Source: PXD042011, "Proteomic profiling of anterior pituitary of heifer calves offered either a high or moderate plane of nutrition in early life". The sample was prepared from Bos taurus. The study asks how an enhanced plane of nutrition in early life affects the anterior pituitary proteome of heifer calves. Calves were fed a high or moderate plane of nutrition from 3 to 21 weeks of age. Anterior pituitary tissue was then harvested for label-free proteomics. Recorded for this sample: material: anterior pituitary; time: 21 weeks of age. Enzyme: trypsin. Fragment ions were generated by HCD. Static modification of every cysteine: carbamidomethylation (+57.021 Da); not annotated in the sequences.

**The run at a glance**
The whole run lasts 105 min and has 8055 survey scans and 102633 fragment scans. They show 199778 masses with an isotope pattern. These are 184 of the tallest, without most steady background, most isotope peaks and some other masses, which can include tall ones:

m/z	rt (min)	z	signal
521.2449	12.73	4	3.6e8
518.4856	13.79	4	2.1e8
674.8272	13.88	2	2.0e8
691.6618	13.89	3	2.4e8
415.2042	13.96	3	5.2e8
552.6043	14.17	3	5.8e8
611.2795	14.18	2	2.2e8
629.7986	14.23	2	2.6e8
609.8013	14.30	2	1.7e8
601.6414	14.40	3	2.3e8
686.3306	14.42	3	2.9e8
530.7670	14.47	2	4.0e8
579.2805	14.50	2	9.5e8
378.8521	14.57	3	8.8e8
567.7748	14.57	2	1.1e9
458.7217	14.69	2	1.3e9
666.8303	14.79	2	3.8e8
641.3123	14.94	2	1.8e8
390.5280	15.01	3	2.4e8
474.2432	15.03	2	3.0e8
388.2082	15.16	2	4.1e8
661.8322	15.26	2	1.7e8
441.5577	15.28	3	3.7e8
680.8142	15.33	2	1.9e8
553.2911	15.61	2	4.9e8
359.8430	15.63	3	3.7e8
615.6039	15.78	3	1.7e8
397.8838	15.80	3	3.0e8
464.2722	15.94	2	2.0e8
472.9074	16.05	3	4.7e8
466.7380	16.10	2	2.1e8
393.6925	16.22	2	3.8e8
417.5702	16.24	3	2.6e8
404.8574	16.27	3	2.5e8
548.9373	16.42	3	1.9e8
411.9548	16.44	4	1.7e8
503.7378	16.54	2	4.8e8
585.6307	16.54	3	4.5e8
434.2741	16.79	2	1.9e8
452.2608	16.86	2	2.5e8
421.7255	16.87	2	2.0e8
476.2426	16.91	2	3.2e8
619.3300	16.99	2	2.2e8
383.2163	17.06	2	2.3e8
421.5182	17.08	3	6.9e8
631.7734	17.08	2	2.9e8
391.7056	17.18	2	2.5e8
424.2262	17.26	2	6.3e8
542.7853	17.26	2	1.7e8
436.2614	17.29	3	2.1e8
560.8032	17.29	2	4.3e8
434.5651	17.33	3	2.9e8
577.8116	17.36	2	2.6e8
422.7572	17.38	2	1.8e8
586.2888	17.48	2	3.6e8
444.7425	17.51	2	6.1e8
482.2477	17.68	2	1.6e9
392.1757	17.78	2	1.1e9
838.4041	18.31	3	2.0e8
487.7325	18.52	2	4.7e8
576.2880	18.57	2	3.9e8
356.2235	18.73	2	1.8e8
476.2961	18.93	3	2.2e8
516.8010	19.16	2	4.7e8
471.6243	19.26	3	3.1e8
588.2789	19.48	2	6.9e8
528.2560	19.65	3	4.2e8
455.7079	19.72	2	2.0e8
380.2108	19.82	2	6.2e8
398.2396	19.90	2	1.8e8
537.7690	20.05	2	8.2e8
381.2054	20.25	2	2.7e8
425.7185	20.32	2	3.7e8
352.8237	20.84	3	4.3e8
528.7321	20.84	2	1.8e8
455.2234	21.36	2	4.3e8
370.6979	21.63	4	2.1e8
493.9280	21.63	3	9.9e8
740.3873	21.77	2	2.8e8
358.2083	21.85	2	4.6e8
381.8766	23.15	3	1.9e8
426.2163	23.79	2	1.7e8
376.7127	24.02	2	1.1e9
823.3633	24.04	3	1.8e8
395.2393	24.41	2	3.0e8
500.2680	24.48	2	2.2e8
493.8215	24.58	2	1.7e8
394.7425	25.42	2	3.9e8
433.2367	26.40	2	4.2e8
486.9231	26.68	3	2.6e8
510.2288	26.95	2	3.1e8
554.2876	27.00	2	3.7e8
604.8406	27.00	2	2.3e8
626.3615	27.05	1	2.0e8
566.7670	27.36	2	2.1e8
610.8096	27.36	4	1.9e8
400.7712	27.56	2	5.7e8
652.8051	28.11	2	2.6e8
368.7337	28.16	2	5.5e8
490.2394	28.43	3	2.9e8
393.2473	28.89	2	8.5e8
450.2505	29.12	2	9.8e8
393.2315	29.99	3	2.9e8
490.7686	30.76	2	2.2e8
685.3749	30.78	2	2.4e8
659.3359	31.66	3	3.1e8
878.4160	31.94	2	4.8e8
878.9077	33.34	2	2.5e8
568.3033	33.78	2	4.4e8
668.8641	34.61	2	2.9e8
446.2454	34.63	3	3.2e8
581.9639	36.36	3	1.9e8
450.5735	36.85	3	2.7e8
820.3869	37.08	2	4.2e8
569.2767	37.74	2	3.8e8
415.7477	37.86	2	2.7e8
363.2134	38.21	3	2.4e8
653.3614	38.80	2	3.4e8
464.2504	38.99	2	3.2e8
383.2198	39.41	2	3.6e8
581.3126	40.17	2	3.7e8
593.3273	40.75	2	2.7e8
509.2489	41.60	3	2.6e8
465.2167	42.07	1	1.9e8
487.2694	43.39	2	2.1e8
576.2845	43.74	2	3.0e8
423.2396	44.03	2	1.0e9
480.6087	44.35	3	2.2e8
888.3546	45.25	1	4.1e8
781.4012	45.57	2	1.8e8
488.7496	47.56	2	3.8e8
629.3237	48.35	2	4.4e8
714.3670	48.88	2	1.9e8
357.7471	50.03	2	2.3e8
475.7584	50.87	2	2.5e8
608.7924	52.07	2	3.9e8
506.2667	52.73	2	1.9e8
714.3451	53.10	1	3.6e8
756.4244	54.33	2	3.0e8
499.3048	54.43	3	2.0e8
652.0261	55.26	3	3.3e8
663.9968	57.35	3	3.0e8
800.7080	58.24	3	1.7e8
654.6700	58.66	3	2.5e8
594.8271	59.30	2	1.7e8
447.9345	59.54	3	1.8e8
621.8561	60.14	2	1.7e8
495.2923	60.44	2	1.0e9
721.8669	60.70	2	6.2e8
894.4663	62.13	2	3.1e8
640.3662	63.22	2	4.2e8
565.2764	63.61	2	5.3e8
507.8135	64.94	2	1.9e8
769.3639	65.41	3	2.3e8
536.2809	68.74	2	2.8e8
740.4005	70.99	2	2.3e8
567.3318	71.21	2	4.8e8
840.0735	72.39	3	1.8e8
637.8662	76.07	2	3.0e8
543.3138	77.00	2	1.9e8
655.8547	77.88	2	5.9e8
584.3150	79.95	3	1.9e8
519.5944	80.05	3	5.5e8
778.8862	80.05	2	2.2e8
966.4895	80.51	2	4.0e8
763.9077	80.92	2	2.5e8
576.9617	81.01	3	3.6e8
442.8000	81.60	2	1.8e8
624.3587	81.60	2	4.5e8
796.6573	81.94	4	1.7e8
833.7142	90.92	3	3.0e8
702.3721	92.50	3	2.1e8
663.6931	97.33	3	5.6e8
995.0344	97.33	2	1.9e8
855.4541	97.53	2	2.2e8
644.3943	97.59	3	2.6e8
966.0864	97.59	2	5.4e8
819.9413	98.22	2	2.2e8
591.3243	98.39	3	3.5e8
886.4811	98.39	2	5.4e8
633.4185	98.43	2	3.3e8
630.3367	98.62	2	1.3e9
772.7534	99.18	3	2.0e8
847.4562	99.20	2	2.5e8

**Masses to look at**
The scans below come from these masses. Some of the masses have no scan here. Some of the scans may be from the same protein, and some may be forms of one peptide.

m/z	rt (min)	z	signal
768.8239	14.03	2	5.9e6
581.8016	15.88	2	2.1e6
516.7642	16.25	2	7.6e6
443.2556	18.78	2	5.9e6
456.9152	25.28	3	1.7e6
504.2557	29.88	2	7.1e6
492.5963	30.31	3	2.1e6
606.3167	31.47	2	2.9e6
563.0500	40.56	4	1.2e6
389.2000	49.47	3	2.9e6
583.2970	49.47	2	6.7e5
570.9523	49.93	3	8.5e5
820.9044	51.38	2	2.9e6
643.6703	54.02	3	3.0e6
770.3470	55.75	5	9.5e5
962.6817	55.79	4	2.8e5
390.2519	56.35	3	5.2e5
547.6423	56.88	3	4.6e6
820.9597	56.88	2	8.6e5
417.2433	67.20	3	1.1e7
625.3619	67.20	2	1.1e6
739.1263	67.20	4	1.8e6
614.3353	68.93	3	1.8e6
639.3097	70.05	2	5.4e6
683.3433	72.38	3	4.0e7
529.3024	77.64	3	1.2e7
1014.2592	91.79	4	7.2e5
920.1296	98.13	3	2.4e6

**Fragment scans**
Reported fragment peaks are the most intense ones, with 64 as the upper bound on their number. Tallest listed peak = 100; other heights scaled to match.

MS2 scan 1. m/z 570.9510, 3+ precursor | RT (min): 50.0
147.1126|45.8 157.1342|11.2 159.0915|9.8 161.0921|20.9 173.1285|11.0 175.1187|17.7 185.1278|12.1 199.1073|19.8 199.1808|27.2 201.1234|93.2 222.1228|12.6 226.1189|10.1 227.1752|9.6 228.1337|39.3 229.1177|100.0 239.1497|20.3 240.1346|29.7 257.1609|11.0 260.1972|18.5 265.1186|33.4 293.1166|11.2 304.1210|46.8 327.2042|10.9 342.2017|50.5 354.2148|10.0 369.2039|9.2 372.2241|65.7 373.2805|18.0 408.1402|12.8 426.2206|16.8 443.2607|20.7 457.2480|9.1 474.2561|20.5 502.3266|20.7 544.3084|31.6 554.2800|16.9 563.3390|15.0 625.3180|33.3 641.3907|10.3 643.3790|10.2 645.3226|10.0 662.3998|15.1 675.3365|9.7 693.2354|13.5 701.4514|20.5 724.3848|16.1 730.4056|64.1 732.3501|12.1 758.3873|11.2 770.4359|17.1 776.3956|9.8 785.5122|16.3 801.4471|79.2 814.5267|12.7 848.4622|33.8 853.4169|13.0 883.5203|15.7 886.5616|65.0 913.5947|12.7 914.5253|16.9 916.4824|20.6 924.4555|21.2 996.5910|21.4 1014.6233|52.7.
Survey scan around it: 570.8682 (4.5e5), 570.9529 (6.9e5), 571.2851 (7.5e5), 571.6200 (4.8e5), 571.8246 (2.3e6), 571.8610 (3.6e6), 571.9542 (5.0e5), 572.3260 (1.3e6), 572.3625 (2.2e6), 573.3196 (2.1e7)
Matched peaks:
* 161.09 = a2
* 175.12 = y1
* 369.20 = y3
* 426.22 = y4
* 554.28 = y5
* 625.32 = y6
* 724.38 = y7
* 853.42 = y8
* 924.46 = y9
Sequence: TSQEDLLAEVAQGHGR (0.90)
Source protein: Zinc finger CCCH domain-containing protein 14 (ZC3H14, Q3ZC82)

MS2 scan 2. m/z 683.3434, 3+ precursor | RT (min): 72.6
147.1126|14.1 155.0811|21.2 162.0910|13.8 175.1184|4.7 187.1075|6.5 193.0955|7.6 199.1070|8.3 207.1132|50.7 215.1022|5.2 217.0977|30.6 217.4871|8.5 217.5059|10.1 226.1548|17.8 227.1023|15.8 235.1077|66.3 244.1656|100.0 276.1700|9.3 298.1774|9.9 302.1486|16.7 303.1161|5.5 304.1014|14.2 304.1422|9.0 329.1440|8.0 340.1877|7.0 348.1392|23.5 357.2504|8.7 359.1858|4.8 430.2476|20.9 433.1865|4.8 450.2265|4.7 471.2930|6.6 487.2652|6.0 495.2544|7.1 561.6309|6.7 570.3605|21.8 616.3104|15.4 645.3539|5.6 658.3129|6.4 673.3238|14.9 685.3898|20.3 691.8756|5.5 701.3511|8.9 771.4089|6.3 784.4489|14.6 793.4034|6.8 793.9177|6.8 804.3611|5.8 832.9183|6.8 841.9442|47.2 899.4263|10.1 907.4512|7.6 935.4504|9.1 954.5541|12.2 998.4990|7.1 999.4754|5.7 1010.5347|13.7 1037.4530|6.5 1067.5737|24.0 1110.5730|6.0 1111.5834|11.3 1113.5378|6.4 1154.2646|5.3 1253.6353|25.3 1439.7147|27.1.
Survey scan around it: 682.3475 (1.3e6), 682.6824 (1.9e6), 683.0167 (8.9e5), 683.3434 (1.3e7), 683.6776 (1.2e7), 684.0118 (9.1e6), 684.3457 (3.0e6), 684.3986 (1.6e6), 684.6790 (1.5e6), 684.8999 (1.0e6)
Matched peaks:
* 147.11 = y1
* 155.08 = internal-PG
* 187.11 = internal-VD-28
* 199.11 = internal-PE-28
* 207.11 = a2
* 215.10 = internal-VD
* 217.10 = b2-18
* 226.15 = y2-18
* 227.10 = internal-PE
* 235.11 = b2
* 244.17 = y2
* 276.17 = internal-FK
* 302.15 = internal-PGF
* 329.14 = internal-DVN
* 348.14 = b3-18
* 357.25 = y3
* 430.25 = internal-PGFK
* 471.29 = y4
* 487.27 = internal-PGFKG
* 561.63 = y16^3
* 570.36 = y5
* 616.31 = internal-PGFKGE
* 673.32 = b13-18^2
* 685.39 = y6
* 784.45 = y7
* 841.94 = y16^2
* 907.45 = y17^2
* 1067.57 = y10
* 1253.64 = y12
Sequence: FSMPGFKGEGPEVDVNLPK (0.99)
Source protein: AHNAK nucleoprotein (AHNAK, A0A3Q1NE82)

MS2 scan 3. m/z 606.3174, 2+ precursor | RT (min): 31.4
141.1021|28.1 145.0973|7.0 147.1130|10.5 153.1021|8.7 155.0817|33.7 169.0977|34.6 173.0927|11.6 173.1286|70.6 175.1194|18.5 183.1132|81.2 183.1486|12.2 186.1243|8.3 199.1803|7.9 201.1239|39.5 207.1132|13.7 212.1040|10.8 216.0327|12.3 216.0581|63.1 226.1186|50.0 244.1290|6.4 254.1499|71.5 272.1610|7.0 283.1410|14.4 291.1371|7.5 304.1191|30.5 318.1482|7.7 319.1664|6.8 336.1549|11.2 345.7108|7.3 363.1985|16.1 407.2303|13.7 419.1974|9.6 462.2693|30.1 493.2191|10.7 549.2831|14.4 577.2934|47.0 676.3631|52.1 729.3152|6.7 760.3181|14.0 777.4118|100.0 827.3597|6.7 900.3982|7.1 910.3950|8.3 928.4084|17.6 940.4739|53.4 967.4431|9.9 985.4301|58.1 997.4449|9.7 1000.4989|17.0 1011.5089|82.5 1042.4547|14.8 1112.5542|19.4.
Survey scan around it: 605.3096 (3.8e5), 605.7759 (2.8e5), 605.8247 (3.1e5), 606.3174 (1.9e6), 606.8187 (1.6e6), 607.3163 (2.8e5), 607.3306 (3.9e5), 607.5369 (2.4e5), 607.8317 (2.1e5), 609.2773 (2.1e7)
Matched peaks:
* 145.10 = internal-TA-28
* 155.08 = internal-TA-18
* 173.09 = internal-TA
* 173.13 = a2
* 175.12 = y1
* 183.11 = b2-18
* 201.12 = b2
* 254.15 = b3-18
* 272.16 = b3
* 336.15 = internal-TAY
* 363.20 = y3
* 462.27 = y4
* 577.29 = y5
* 676.36 = y6
* 777.41 = y7
* 940.47 = y8
* 1011.51 = y9
* 1112.55 = y10
Sequence: VTAYTVDVTSR (0.99)
Source protein: AHNAK nucleoprotein (AHNAK, A0A3Q1NE82)

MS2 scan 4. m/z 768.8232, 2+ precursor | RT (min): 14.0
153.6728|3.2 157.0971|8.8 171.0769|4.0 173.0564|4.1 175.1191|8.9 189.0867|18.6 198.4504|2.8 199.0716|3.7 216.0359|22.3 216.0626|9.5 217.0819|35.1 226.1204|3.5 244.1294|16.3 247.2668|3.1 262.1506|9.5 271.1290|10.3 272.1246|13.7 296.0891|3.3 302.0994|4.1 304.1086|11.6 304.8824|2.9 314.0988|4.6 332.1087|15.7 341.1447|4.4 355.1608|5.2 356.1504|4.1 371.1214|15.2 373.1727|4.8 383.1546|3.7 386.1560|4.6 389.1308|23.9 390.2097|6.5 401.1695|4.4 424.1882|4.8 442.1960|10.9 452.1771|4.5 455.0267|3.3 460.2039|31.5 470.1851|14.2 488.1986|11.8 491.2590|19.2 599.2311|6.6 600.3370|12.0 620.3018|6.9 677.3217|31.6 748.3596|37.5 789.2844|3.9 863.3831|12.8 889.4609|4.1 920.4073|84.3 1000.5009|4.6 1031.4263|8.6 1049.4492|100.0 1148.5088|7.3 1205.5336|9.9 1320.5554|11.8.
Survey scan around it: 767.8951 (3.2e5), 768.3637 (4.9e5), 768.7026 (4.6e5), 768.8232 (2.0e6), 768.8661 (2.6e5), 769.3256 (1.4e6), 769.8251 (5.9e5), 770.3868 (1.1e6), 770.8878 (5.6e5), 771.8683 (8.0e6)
Matched peaks:
* 157.10 = internal-GV
* 173.06 = internal-DG
* 175.12 = y1
* 189.09 = a2
* 199.07 = b2-18
* 217.08 = b2
* 262.15 = y2
* 272.12 = internal-DGV
* 302.10 = internal-EDG
* 314.10 = b3-18
* 332.11 = b3
* 371.12 = b4-18
* 389.13 = b4
* 390.21 = y3
* 401.17 = internal-EDGV
* 460.20 = a5
* 470.19 = b5-18
* 488.20 = b5
* 491.26 = y4
* 599.23 = b6-18
* 620.30 = y5
* 677.32 = y6
* 748.36 = y7
* 789.28 = b8
* 863.38 = y8
* 920.41 = y9
* 1049.45 = y10
* 1148.51 = y11
* 1205.53 = y12
* 1320.56 = y13
Sequence: SEDGVEGDAGETQSR (0.99)
Source protein: AHNAK nucleoprotein (AHNAK, A0A3Q1NE82)

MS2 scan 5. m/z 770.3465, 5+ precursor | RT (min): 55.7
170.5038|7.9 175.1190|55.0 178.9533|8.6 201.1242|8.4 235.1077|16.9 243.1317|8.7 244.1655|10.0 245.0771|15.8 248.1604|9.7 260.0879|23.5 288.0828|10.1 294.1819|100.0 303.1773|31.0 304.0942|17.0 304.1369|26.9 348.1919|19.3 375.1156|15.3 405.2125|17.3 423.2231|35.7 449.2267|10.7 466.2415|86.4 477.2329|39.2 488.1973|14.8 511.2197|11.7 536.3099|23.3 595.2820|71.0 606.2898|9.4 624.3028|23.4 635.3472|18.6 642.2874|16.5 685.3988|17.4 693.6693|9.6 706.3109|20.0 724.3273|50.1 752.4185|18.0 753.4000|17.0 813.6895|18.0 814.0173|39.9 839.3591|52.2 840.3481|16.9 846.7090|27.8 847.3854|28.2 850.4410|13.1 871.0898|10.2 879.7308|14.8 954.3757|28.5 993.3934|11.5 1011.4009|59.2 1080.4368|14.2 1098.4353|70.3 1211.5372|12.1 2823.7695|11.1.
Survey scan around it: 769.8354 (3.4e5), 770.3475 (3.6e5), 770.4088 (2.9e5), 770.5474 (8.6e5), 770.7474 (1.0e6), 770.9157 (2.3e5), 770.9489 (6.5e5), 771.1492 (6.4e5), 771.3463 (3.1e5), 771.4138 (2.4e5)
Matched peaks:
* 175.12 = y1
* 201.12 = internal-LS
* 235.11 = internal-FS
* 245.08 = internal-DE
* 260.09 = internal-SGD
* 288.08 = internal-GDD
* 303.18 = y2
* 375.12 = internal-SGDD
* 466.24 = y3
* 595.28 = y4
* 642.29 = b6
* 706.31 = y5-18
* 724.33 = y5
* 813.69 = b22^3
* 814.02 = b22^3 iso1
* 839.36 = y6
* 846.71 = b23^3
* 879.73 = b24^3
* 954.38 = y7
* 993.39 = y8-18
* 1011.40 = y8
* 1080.44 = y9-18
* 1098.44 = y9
* 1211.54 = b11
Sequence: GDRSPEPGQTWTHEVFSSHSSEVVLSGDDEEYQR (0.90)
Source protein: AHNAK nucleoprotein (AHNAK, A0A3Q1NE82)

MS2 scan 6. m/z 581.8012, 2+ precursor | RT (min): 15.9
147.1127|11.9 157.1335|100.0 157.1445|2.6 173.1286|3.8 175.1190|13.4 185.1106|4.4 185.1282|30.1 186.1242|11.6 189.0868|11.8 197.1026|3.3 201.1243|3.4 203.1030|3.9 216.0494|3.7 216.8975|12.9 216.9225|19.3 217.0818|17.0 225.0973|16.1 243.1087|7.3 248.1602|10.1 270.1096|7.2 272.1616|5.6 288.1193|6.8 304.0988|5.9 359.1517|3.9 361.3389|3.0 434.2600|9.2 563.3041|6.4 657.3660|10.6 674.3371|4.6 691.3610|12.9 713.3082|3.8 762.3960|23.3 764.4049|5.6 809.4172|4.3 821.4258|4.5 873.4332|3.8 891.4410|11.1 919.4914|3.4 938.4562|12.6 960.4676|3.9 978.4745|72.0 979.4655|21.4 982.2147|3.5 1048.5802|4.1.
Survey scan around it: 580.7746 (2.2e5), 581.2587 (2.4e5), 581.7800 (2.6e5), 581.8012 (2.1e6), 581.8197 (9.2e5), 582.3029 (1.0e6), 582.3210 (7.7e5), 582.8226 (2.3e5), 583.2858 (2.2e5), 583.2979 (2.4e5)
Matched peaks:
* 147.11 = y1
* 157.13 = a2
* 173.13 = internal-IS-28
* 185.13 = b2
* 189.09 = internal-SE-28
* 201.12 = internal-IS
* 217.08 = internal-SE
* 248.16 = y2
* 270.11 = internal-SEA-18
* 272.16 = b3
* 288.12 = internal-SEA
* 434.26 = y4
* 563.30 = y5
* 674.34 = y6-17
* 691.36 = y6
* 762.40 = y7
* 873.43 = y8-18
* 891.44 = y8
* 960.47 = y9-18
* 978.47 = y9
Sequence: AISEAQESVTK (0.99)
Source protein: Zinc finger CCCH domain-containing protein 14 (ZC3H14, Q3ZC82)

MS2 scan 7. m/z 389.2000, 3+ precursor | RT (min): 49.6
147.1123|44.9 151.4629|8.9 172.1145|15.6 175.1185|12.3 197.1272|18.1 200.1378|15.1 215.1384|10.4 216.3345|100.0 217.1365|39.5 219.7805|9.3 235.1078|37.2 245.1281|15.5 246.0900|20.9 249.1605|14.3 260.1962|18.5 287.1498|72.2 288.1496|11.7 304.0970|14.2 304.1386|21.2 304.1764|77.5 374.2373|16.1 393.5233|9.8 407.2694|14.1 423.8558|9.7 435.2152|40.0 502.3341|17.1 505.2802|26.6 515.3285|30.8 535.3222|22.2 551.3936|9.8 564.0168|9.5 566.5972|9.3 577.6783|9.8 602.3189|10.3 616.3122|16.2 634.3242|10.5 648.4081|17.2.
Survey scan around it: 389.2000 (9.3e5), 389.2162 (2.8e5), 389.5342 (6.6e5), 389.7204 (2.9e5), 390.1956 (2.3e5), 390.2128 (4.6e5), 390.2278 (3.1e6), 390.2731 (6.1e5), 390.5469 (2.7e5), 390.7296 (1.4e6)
Matched peaks:
* 147.11 = y1
* 260.20 = y2
* 287.15 = b2-17
* 304.18 = b2
* 374.24 = y3
* 435.22 = b3
* 505.28 = y4
* 616.31 = y5-18
* 634.32 = y5
Sequence: FRMPEMNIK (0.99)
Source protein: AHNAK nucleoprotein (AHNAK, A0A3Q1NE82)

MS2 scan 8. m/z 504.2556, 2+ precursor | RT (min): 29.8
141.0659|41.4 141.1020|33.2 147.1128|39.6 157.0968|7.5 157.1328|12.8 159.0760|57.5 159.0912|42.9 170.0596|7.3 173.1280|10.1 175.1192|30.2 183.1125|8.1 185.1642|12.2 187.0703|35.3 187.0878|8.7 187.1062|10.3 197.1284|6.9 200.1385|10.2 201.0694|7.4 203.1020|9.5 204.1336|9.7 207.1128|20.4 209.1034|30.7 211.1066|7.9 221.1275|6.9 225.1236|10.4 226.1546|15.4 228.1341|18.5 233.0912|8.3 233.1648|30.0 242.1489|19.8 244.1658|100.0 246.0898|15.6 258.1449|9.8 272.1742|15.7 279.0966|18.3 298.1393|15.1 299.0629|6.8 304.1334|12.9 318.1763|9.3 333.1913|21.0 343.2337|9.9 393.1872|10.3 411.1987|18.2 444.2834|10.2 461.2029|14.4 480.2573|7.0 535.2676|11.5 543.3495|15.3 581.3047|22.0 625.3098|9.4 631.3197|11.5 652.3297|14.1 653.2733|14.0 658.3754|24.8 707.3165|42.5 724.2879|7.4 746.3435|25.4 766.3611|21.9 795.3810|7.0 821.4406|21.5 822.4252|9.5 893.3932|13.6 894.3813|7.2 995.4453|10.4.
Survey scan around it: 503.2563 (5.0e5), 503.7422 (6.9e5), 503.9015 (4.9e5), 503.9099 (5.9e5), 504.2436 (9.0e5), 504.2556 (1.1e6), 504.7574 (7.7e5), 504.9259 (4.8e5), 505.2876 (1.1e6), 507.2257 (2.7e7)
Matched peaks:
* 147.11 = y1
* 159.08 = a2
* 187.07 = b2
* 226.15 = y2-18
* 244.17 = y2
* 343.23 = y3
* 444.28 = y4
* 543.35 = y5
* 658.38 = y6
* 821.44 = y7
Sequence: GEYDVTVPK (0.99)
Source protein: AHNAK nucleoprotein (AHNAK, A0A3Q1NE82)

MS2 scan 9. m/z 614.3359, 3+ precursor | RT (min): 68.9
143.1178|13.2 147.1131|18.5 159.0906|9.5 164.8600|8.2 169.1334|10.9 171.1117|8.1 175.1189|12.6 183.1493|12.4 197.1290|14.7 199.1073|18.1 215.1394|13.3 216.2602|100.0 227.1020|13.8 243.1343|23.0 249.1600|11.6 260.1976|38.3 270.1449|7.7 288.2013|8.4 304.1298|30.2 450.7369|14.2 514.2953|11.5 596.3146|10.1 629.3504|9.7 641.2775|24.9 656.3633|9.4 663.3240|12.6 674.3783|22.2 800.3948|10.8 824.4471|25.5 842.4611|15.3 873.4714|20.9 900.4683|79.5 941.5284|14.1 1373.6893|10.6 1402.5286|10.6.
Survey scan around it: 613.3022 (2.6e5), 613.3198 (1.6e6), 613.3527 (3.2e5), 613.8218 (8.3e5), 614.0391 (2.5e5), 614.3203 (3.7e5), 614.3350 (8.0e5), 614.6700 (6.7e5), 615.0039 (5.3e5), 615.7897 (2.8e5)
Matched peaks:
* 147.11 = y1
* 260.20 = y2
* 450.74 = y8^2
* 641.28 = internal-PELEGD
* 656.36 = b6
* 674.38 = y6
* 824.45 = b8-18
* 842.46 = b8
* 900.47 = y8
* 941.53 = b9
Sequence: LKGEIDVSVPELEGDLK (0.90)
Source protein: AHNAK nucleoprotein (AHNAK, A0A3Q1NE82)

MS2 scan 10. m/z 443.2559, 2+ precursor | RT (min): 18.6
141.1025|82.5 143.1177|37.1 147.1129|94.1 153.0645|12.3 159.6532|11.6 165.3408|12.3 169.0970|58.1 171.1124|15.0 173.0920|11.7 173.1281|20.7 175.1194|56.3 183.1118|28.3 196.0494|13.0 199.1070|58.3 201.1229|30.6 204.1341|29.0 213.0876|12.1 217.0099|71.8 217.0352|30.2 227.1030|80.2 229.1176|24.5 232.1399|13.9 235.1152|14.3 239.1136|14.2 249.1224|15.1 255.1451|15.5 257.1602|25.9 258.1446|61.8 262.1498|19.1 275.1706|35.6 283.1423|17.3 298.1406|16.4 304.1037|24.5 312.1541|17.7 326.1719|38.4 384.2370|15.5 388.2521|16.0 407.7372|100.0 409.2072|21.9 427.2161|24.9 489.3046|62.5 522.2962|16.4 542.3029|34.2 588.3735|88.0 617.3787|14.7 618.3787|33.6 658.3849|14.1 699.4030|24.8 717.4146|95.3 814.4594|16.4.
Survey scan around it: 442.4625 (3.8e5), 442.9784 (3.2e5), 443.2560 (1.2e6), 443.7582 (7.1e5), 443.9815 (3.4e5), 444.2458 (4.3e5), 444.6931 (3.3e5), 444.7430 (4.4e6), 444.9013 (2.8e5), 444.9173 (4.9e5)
Matched peaks:
* 141.10 = a2
* 147.11 = y1
* 169.10 = b2
* 173.13 = internal-VT-28
* 183.11 = internal-VT-18
* 199.11 = internal-PE-28
* 201.12 = internal-VT
* 227.10 = internal-PE
* 229.12 = internal-EV
* 257.16 = y2-18
* 258.14 = y2-17
* 275.17 = y2
* 298.14 = b3
* 326.17 = internal-PEV
* 388.25 = y3
* 407.74 = y7^2
* 427.22 = internal-PEVT
* 489.30 = y4
* 588.37 = y5
* 699.40 = y6-18
* 717.41 = y6
* 814.46 = y7
Sequence: APEVTIQK (0.99)
Source protein: AHNAK nucleoprotein (AHNAK, A0A3Q1NE82)

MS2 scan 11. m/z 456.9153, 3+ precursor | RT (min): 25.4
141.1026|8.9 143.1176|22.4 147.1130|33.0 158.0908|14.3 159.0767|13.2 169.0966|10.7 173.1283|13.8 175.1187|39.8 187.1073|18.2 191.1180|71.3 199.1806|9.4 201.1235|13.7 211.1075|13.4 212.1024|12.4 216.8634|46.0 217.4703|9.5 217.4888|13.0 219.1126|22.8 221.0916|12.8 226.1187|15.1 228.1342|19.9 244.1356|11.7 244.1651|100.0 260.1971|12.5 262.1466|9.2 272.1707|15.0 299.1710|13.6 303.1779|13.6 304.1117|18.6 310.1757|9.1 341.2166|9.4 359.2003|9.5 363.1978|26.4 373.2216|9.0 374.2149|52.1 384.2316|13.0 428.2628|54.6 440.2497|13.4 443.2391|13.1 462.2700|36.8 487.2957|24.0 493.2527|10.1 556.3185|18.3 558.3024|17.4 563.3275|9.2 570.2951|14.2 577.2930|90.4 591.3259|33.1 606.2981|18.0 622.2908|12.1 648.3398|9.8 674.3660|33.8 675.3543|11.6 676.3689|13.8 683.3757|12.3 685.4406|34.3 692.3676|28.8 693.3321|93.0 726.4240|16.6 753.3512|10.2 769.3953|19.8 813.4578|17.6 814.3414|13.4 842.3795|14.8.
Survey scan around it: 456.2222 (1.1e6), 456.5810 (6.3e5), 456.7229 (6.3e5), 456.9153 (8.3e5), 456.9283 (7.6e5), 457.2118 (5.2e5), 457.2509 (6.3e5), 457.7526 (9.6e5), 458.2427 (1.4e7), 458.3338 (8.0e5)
Matched peaks:
* 158.09 = y1-17
* 175.12 = y1
* 244.14 = y2-18
* 262.15 = y2
* 363.20 = y3
* 428.26 = b4
* 462.27 = y4
* 563.33 = a5
* 577.29 = y5
* 591.33 = b5
* 674.37 = b6-18
* 675.35 = b6-17
* 676.37 = y6
* 692.37 = b6
Sequence: RVTAYTVDVTSR at M+1 (0.99)
Source protein: AHNAK nucleoprotein (AHNAK, A0A3Q1NE82)

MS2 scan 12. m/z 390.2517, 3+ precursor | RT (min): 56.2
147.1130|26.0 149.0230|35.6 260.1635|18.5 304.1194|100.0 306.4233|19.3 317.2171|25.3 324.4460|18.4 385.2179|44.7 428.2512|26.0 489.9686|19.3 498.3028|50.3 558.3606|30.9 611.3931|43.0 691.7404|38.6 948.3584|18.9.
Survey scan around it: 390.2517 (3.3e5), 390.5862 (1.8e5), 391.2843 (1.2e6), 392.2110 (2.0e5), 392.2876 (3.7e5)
Matched peaks:
* 147.11 = y1
* 317.22 = y3
* 385.22 = b3
* 428.25 = y4-17
* 498.30 = b4
* 558.36 = y5
* 611.39 = b5
Sequence: LRDILLQGLK (0.99)
Source protein: Serine/threonine-protein kinase VRK1 (VRK1, Q32PI1)

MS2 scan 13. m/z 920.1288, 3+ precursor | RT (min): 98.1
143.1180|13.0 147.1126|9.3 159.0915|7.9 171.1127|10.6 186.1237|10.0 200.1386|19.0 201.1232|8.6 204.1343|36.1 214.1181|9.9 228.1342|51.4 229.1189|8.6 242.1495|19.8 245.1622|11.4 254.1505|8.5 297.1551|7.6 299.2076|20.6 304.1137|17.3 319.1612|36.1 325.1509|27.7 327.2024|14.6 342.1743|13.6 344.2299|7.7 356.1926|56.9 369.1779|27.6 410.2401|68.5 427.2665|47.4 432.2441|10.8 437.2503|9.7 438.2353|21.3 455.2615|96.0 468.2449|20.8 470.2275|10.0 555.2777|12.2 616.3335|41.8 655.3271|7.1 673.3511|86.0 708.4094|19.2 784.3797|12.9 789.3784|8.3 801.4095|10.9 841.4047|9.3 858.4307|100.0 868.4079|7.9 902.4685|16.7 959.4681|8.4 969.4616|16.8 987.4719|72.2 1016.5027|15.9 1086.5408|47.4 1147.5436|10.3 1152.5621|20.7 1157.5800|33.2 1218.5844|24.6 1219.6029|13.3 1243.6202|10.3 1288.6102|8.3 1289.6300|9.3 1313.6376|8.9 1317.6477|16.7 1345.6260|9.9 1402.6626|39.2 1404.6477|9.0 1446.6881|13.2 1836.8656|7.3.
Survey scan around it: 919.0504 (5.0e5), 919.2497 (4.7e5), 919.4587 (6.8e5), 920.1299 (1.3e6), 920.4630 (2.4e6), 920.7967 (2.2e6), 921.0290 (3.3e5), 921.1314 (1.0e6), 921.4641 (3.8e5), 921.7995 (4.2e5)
Matched peaks:
* 143.12 = internal-GI-28
* 147.11 = y1
* 171.11 = internal-GI
* 186.12 = y2-18
* 200.14 = a3
* 201.12 = internal-SL
* 204.13 = y2
* 228.13 = b3
* 229.12 = internal-VE
* 242.15 = internal-IQ
* 254.15 = internal-VPG
* 319.16 = y3
* 356.19 = b4
* 369.18 = internal-PGVD
* 427.27 = a5
* 432.24 = y4
* 437.25 = b5-18
* 438.24 = b5-17
* 455.26 = b5
* 468.24 = internal-PGVDV
* 470.23 = internal-PSLDG
* 555.28 = internal-PGVDVS
* 616.33 = y6
* 673.35 = y7
* 708.41 = b8
* 784.38 = y8-17
* 801.41 = y8
* 841.40 = y9-17
* 858.43 = y9
* 959.47 = y20-18^2
* 969.46 = y10-18
* 987.47 = y10
* 1086.54 = y11
* 1152.56 = y24^2
* 1157.58 = y12
* 1243.62 = b13
* 1288.61 = y13
* 1402.66 = y15
* 1836.87 = y19
Sequence: GGIQVPGVDVSSFLGGMAVEGQGPSLDGK (0.99)
Source protein: AHNAK nucleoprotein (AHNAK, A0A3Q1NE82)

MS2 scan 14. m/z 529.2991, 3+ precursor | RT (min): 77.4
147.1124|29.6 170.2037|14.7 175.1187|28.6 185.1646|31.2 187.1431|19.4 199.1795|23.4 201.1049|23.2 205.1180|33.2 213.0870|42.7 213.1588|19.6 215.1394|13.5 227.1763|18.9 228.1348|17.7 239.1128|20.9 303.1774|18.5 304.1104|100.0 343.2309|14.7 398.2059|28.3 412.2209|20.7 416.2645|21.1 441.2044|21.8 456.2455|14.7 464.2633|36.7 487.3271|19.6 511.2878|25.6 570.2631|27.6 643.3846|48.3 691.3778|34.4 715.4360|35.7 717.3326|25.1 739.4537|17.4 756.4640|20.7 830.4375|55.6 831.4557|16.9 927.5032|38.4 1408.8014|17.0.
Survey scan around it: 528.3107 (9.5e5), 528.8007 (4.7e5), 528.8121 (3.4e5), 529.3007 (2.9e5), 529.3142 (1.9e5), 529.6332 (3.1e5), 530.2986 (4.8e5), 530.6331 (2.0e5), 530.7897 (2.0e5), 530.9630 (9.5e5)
Matched peaks:
* 175.12 = y1
* 303.18 = y2
* 416.26 = y3
* 570.26 = b5
* 643.38 = y5
* 717.33 = b6
* 739.45 = y6-17
* 756.46 = y6
Sequence: SRNPDFLLNIIQR (0.99)
Source protein: Integrator complex subunit 1 (INTS1, A0AAA9TV32)

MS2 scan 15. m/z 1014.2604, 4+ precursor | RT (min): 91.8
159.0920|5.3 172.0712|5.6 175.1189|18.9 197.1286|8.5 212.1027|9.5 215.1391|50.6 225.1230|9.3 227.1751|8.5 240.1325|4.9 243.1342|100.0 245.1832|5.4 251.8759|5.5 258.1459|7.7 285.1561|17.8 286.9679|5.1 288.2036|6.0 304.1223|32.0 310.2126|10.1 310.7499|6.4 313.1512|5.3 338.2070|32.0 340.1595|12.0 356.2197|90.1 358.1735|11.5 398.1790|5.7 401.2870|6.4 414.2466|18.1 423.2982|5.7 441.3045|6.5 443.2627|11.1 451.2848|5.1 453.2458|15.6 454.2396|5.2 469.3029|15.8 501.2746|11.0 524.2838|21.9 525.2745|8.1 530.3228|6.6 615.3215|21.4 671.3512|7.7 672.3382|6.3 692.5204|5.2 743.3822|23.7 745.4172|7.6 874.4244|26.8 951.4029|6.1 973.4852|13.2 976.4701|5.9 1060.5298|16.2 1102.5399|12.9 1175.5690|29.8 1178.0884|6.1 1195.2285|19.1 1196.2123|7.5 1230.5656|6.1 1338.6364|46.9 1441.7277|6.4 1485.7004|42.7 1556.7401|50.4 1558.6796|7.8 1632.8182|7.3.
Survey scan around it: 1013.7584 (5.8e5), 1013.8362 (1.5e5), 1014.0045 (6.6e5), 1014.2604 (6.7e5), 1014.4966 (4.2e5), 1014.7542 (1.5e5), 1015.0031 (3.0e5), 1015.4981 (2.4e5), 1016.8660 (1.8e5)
Matched peaks:
* 159.09 = imm. W
* 175.12 = y1
* 212.10 = internal-PN
* 215.14 = a2
* 225.12 = b2-18
* 227.18 = internal-LL
* 240.13 = internal-PAA
* 243.13 = b2
* 338.21 = b3-18
* 356.22 = b3
* 414.25 = y4
* 441.30 = a4
* 451.28 = b4-18
* 469.30 = b4
* 501.27 = y5
* 615.32 = y6
* 743.38 = y7
* 874.42 = y8
* 973.49 = y9
* 1102.54 = y10
* 1632.82 = y15
Sequence: ELLLPNWQGSGSHGLTITQRDDGVFVQEVMQNSPAAR at M+3 (0.90)
Source protein: AHNAK nucleoprotein (AHNAK, A0A3Q1NE82)

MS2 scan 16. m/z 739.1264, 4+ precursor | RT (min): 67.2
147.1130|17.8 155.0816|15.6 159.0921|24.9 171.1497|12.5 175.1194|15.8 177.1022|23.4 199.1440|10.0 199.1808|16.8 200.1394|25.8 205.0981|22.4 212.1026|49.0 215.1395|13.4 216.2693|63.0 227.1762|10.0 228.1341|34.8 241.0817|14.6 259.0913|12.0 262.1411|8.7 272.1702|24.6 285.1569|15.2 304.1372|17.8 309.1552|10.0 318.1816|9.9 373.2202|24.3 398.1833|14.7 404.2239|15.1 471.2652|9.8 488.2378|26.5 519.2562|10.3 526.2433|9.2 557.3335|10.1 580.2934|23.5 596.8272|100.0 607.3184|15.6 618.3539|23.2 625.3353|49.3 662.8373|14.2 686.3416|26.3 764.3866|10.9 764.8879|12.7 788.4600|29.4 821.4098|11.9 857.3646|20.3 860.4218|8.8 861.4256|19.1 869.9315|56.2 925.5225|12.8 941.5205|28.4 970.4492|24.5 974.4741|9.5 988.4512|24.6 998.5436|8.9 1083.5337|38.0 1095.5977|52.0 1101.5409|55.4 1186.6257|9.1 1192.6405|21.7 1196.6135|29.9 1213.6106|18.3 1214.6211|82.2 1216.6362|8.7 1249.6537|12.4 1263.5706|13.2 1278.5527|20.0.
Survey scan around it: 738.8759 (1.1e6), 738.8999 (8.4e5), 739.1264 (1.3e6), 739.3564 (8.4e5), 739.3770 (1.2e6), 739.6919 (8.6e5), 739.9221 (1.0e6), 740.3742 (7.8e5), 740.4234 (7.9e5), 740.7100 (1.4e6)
Matched peaks:
* 159.09 = imm. W
* 175.12 = y1
* 199.18 = internal-LL-28
* 212.10 = internal-PN
* 215.14 = internal-LT
* 227.18 = internal-LL
* 241.08 = b2-18
* 259.09 = b2
* 398.18 = internal-PNW
* 404.22 = y3
* 526.24 = internal-PNWQ
* 580.29 = y16^3
* 607.32 = y12^2
* 618.35 = y5
* 662.84 = y13-17^2
* 764.39 = y14^2
* 764.89 = y14^2 iso1
* 788.46 = y7
* 821.41 = y15^2
* 857.36 = b7-18
* 861.43 = b14-18^2
* 869.93 = y16^2
* 925.52 = y8
* 970.45 = b8-18
* 988.45 = b8
* 1083.53 = b9-18
* 1101.54 = b9
* 1186.63 = a10
* 1196.61 = b10-18
* 1213.61 = y12
* 1214.62 = b10
Sequence: EEETTRELLLPNWQGSGSHGLTITQR at M+1 (0.90)
Source protein: AHNAK nucleoprotein (AHNAK, A0A3Q1NE82)

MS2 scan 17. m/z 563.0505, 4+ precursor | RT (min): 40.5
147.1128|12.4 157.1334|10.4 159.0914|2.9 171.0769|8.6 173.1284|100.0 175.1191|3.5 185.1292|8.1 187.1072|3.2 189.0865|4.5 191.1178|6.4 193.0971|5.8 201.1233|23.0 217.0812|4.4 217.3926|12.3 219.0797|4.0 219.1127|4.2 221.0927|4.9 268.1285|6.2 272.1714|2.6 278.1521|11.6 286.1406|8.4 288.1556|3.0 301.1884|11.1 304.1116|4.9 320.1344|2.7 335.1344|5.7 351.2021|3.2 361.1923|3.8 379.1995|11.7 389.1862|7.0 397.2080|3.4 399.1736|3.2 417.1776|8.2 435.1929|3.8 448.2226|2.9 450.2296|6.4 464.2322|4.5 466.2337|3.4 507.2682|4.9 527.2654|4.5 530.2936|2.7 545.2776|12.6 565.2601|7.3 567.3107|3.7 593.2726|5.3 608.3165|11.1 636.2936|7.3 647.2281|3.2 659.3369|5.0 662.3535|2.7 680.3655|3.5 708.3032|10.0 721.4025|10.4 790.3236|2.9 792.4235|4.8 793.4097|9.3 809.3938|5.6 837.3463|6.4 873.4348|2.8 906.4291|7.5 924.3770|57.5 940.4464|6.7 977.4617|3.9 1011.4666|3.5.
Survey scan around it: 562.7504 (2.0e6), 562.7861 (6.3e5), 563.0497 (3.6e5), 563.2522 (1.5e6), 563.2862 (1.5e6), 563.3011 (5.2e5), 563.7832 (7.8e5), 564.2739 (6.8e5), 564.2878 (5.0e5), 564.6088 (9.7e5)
Matched peaks:
* 147.11 = y1
* 175.12 = b3-18^2
* 187.11 = y2-17
* 301.19 = y3
* 530.29 = y5
* 659.34 = y6
* 680.37 = b12-17^2
* 873.43 = y8
Sequence: IPRHELTEISTVDVETQPGK (0.75)
Source protein: AHNAK nucleoprotein (AHNAK, A0A3Q1NE82), if the peptide is right
Further peaks fit a co-eluting peptide: DMGYHVSMMADSTSR, 3+, precursor 563.24. Ions: y4 450.23, y5 565.26, y6 636.29, b7 790.32

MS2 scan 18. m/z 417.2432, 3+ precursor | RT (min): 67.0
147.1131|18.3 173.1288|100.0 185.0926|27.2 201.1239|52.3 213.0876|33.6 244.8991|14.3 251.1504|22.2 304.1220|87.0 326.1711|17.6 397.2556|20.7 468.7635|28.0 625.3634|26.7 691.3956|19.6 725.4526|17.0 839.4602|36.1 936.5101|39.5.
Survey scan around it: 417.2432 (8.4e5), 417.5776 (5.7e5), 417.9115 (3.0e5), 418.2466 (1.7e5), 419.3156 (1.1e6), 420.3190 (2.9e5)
Matched peaks:
* 147.11 = y1
* 173.13 = a2
* 185.09 = internal-PD-28
* 201.12 = b2
* 213.09 = internal-PD
* 251.15 = internal-LH
* 326.17 = internal-IPD
* 397.26 = y3
* 468.76 = y8^2
* 625.36 = b6
* 839.46 = y7
* 936.51 = y8
Sequence: ISIPDVDLHLK (0.99)
Source protein: AHNAK nucleoprotein (AHNAK, A0A3Q1NE82)

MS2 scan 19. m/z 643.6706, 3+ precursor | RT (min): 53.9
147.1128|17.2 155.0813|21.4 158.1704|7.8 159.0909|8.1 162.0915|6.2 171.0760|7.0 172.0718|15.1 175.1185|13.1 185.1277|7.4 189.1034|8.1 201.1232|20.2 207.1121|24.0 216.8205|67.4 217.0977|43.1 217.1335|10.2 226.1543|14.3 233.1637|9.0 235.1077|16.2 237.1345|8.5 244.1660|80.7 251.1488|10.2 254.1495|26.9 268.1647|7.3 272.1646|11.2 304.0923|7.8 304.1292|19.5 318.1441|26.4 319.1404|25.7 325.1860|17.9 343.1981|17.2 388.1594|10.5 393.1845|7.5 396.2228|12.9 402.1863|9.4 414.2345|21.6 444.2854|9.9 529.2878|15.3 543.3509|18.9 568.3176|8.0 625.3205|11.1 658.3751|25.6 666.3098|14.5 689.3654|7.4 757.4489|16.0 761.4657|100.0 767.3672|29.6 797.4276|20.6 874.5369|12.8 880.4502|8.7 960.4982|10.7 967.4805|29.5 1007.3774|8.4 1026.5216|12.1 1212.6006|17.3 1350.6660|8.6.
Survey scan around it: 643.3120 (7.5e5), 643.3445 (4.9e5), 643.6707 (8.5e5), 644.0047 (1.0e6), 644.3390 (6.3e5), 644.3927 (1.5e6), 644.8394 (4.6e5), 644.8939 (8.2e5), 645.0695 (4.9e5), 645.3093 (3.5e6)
Matched peaks:
* 147.11 = y1
* 207.11 = a2
* 217.10 = b2-18
* 226.15 = y2-18
* 235.11 = b2
* 244.17 = y2
* 254.15 = internal-PGV
* 318.14 = b3-18
* 414.23 = internal-VKGE
* 444.29 = y4
* 543.35 = y5
* 658.38 = y6
* 757.45 = y7
* 797.43 = y16^2
* 1212.60 = y12
Sequence: FSTPGVKGEGPDVDVSLPK (0.99)
Source protein: AHNAK nucleoprotein (AHNAK, A0A3Q1NE82)

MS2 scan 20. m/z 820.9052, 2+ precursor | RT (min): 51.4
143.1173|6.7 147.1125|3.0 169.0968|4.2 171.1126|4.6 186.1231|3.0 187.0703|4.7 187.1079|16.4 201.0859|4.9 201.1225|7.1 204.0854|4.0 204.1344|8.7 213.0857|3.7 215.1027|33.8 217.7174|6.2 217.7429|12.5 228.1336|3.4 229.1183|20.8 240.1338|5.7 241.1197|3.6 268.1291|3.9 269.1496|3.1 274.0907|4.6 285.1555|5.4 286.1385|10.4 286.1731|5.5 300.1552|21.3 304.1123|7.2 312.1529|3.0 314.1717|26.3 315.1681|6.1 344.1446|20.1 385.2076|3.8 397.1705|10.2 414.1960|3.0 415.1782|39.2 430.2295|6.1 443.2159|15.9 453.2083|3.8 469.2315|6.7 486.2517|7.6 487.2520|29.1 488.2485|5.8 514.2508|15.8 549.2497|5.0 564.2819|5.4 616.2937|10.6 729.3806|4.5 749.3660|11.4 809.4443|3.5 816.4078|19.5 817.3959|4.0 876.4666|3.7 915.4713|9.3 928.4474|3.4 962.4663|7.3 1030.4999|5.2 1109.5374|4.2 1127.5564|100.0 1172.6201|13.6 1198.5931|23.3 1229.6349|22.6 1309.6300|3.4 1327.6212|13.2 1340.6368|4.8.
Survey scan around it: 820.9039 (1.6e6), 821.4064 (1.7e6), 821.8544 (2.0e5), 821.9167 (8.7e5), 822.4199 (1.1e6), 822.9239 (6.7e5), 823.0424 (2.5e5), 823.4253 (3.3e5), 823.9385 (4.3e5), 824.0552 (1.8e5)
Matched peaks:
* 147.11 = y1
* 169.10 = internal-AP
* 186.12 = y2-18
* 187.07 = internal-EG
* 187.11 = a2
* 201.09 = internal-EA
* 201.12 = internal-SL
* 204.13 = y2
* 213.09 = internal-PD
* 215.10 = b2
* 229.12 = internal-VE
* 286.17 = a3
* 300.16 = internal-VEA
* 312.15 = internal-PDV
* 314.17 = b3
* 315.17 = y3-18
* 344.14 = internal-DVE
* 430.23 = y4
* 443.22 = b4
* 487.25 = y5
* 514.25 = b5
* 564.28 = y11^2
* 616.29 = y6
* 729.38 = y7
* 816.41 = y8
* 915.47 = y9
* 1030.50 = y10
* 1109.54 = y11-18
* 1127.56 = y11
* 1198.59 = y12
* 1309.63 = y13-18
* 1327.62 = y13
Sequence: VDVEAPDVSLEGPEGK (0.99)
Source protein: AHNAK nucleoprotein (AHNAK, A0A3Q1NE82)

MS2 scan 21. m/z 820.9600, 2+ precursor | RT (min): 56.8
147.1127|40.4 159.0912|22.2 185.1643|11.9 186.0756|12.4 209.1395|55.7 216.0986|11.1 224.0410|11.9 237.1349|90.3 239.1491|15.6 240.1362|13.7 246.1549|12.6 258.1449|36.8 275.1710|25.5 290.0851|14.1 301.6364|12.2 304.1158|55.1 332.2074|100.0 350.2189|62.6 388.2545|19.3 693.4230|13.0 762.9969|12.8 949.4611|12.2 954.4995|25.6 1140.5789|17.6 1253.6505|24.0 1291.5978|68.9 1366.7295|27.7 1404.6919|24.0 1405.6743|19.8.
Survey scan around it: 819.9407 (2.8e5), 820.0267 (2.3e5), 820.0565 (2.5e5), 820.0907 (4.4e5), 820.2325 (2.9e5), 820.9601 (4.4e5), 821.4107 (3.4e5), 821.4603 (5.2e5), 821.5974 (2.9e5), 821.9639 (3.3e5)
Matched peaks:
* 147.11 = y1
* 159.09 = imm. W
* 258.14 = y2-17
* 275.17 = y2
* 388.25 = y3
* 954.50 = b8
* 1140.58 = b9
* 1253.65 = b10
Sequence: LLDRNNEVWLIQK (0.90)
Source protein: Heme-binding protein 2 (HEBP2, E1BFP1)

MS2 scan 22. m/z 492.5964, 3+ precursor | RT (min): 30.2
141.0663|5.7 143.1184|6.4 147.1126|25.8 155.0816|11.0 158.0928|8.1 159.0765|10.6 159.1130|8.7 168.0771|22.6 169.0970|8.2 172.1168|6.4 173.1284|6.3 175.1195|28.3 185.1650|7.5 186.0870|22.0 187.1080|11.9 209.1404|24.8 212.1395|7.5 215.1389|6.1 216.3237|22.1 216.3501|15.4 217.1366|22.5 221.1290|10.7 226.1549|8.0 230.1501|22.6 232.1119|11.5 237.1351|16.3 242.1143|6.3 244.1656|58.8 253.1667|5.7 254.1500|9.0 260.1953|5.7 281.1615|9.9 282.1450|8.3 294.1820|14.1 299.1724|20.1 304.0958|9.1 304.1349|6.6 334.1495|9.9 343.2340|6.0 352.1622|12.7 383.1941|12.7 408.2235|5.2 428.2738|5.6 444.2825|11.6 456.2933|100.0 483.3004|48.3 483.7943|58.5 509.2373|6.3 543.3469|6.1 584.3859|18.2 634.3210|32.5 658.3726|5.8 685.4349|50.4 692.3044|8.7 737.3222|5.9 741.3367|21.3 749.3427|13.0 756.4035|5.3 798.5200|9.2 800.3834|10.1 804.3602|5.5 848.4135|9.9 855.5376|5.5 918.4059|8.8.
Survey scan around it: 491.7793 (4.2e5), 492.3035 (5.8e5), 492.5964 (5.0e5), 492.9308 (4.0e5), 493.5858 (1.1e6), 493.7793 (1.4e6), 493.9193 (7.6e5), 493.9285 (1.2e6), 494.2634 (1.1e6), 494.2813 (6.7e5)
Compared with scan 8, this peptide measures about 468.27 Da heavier. The peaks in common include scan 8's y1, y2, y3, y4, y5 and y6.
Matched peaks:
* 147.11 = y1
* 155.08 = b2
* 226.15 = y2-18
* 242.11 = b3
* 244.17 = y2
* 343.23 = y3
* 444.28 = y4
* 543.35 = y5
* 658.37 = y6
Sequence: GPSVKGEYDVTVPK (0.90)
Source protein: AHNAK nucleoprotein (AHNAK, A0A3Q1NE82)

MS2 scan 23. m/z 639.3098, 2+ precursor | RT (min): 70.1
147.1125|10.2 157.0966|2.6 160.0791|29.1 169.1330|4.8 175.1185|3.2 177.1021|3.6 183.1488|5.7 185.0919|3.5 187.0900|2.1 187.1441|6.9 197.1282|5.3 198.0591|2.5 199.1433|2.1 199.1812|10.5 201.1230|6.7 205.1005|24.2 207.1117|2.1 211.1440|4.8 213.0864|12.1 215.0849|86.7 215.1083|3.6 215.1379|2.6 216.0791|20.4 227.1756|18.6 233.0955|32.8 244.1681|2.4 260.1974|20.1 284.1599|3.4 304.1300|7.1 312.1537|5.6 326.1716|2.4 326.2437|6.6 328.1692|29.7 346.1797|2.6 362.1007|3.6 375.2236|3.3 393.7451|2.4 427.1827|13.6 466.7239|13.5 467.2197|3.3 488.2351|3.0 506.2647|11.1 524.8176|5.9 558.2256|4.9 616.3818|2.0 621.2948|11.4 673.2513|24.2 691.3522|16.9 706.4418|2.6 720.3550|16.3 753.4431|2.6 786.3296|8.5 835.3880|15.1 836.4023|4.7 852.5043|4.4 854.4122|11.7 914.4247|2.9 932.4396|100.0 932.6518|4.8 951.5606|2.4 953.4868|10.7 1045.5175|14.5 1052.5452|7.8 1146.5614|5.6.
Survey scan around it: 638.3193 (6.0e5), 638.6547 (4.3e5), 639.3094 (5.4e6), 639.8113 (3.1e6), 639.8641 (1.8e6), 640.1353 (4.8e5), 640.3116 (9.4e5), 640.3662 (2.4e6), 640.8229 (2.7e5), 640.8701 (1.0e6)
Matched peaks:
* 147.11 = y1
* 183.15 = internal-LP-28
* 185.09 = internal-PD-28
* 187.14 = internal-TL-28
* 197.13 = internal-TL-18
* 205.10 = a2
* 211.14 = internal-LP
* 213.09 = internal-PD
* 215.08 = b2-18
* 215.14 = internal-TL
* 233.10 = b2
* 260.20 = y2
* 312.15 = internal-PDV
* 326.17 = internal-LPD
* 328.17 = b3-18
* 346.18 = b3
* 362.10 = internal-DMD
* 375.22 = y3
* 427.18 = internal-PDVD
* 466.72 = y8^2
* 506.26 = y4
* 558.23 = internal-PDVDM
* 621.29 = y5
* 673.25 = internal-PDVDMD
* 720.36 = y6
* 835.39 = y7
* 914.42 = y8-18
* 932.44 = y8
* 1045.52 = y9
* 1146.56 = y10
Sequence: MTLPDVDMDLK (0.99)
Source protein: AHNAK nucleoprotein (AHNAK, A0A3Q1NE82)

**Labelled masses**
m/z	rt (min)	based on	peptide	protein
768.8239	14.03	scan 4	SEDGVEGDAGETQSR	AHNAK
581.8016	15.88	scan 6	AISEAQESVTK	ZC3H14
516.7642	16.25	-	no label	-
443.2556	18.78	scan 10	APEVTIQK	AHNAK
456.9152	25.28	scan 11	RVTAYTVDVTSR at M+1	AHNAK
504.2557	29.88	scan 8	GEYDVTVPK	AHNAK
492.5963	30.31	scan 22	GPSVKGEYDVTVPK	AHNAK
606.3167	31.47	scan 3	VTAYTVDVTSR	AHNAK
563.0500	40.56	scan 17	IPRHELTEISTVDVETQPGK (uncertain)	AHNAK, if the peptide is right
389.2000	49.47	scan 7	FRMPEMNIK	AHNAK
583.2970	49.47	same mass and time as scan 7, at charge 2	FRMPEMNIK	AHNAK
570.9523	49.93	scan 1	TSQEDLLAEVAQGHGR	ZC3H14
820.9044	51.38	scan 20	VDVEAPDVSLEGPEGK	AHNAK
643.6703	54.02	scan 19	FSTPGVKGEGPDVDVSLPK	AHNAK
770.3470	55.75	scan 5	GDRSPEPGQTWTHEVFSSHSSEVVLSGDDEEYQR	AHNAK
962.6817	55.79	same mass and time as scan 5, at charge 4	GDRSPEPGQTWTHEVFSSHSSEVVLSGDDEEYQR	AHNAK
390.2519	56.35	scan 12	LRDILLQGLK	VRK1
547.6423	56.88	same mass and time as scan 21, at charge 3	LLDRNNEVWLIQK	HEBP2
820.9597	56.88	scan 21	LLDRNNEVWLIQK	HEBP2
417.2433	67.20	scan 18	ISIPDVDLHLK	AHNAK
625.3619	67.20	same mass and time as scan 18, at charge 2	ISIPDVDLHLK	AHNAK
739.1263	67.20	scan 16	EEETTRELLLPNWQGSGSHGLTITQR at M+1	AHNAK
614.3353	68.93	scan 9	LKGEIDVSVPELEGDLK	AHNAK
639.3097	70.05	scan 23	MTLPDVDMDLK	AHNAK
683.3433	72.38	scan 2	FSMPGFKGEGPEVDVNLPK	AHNAK
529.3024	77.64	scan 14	SRNPDFLLNIIQR	INTS1
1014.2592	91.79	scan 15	ELLLPNWQGSGSHGLTITQRDDGVFVQEVMQNSPAAR at M+3	AHNAK
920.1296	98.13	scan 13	GGIQVPGVDVSSFLGGMAVEGQGPSLDGK	AHNAK

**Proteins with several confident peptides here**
- Scans 1 and 6: 2 peptides of Zinc finger CCCH domain-containing protein 14 (ZC3H14, Q3ZC82). These scans cover residues 358-368 and 389-404 of its 735 residues.
- Scans 2, 3, 4, 5, 7, 8, 9, 10, 11, 13, 15, 16, 18, 19, 20, 22 and 23: 17 peptides of AHNAK nucleoprotein (AHNAK, A0A3Q1NE82). These scans cover residues 4-46, 91-124, 136-150, 157-168, 273-301, 492-499, 638-656, 820-844, 936-944, 1069-1079, 1264-1282, 2006-2021 and 2053-2069 of its 5640 residues. Scan 17 may belong here too.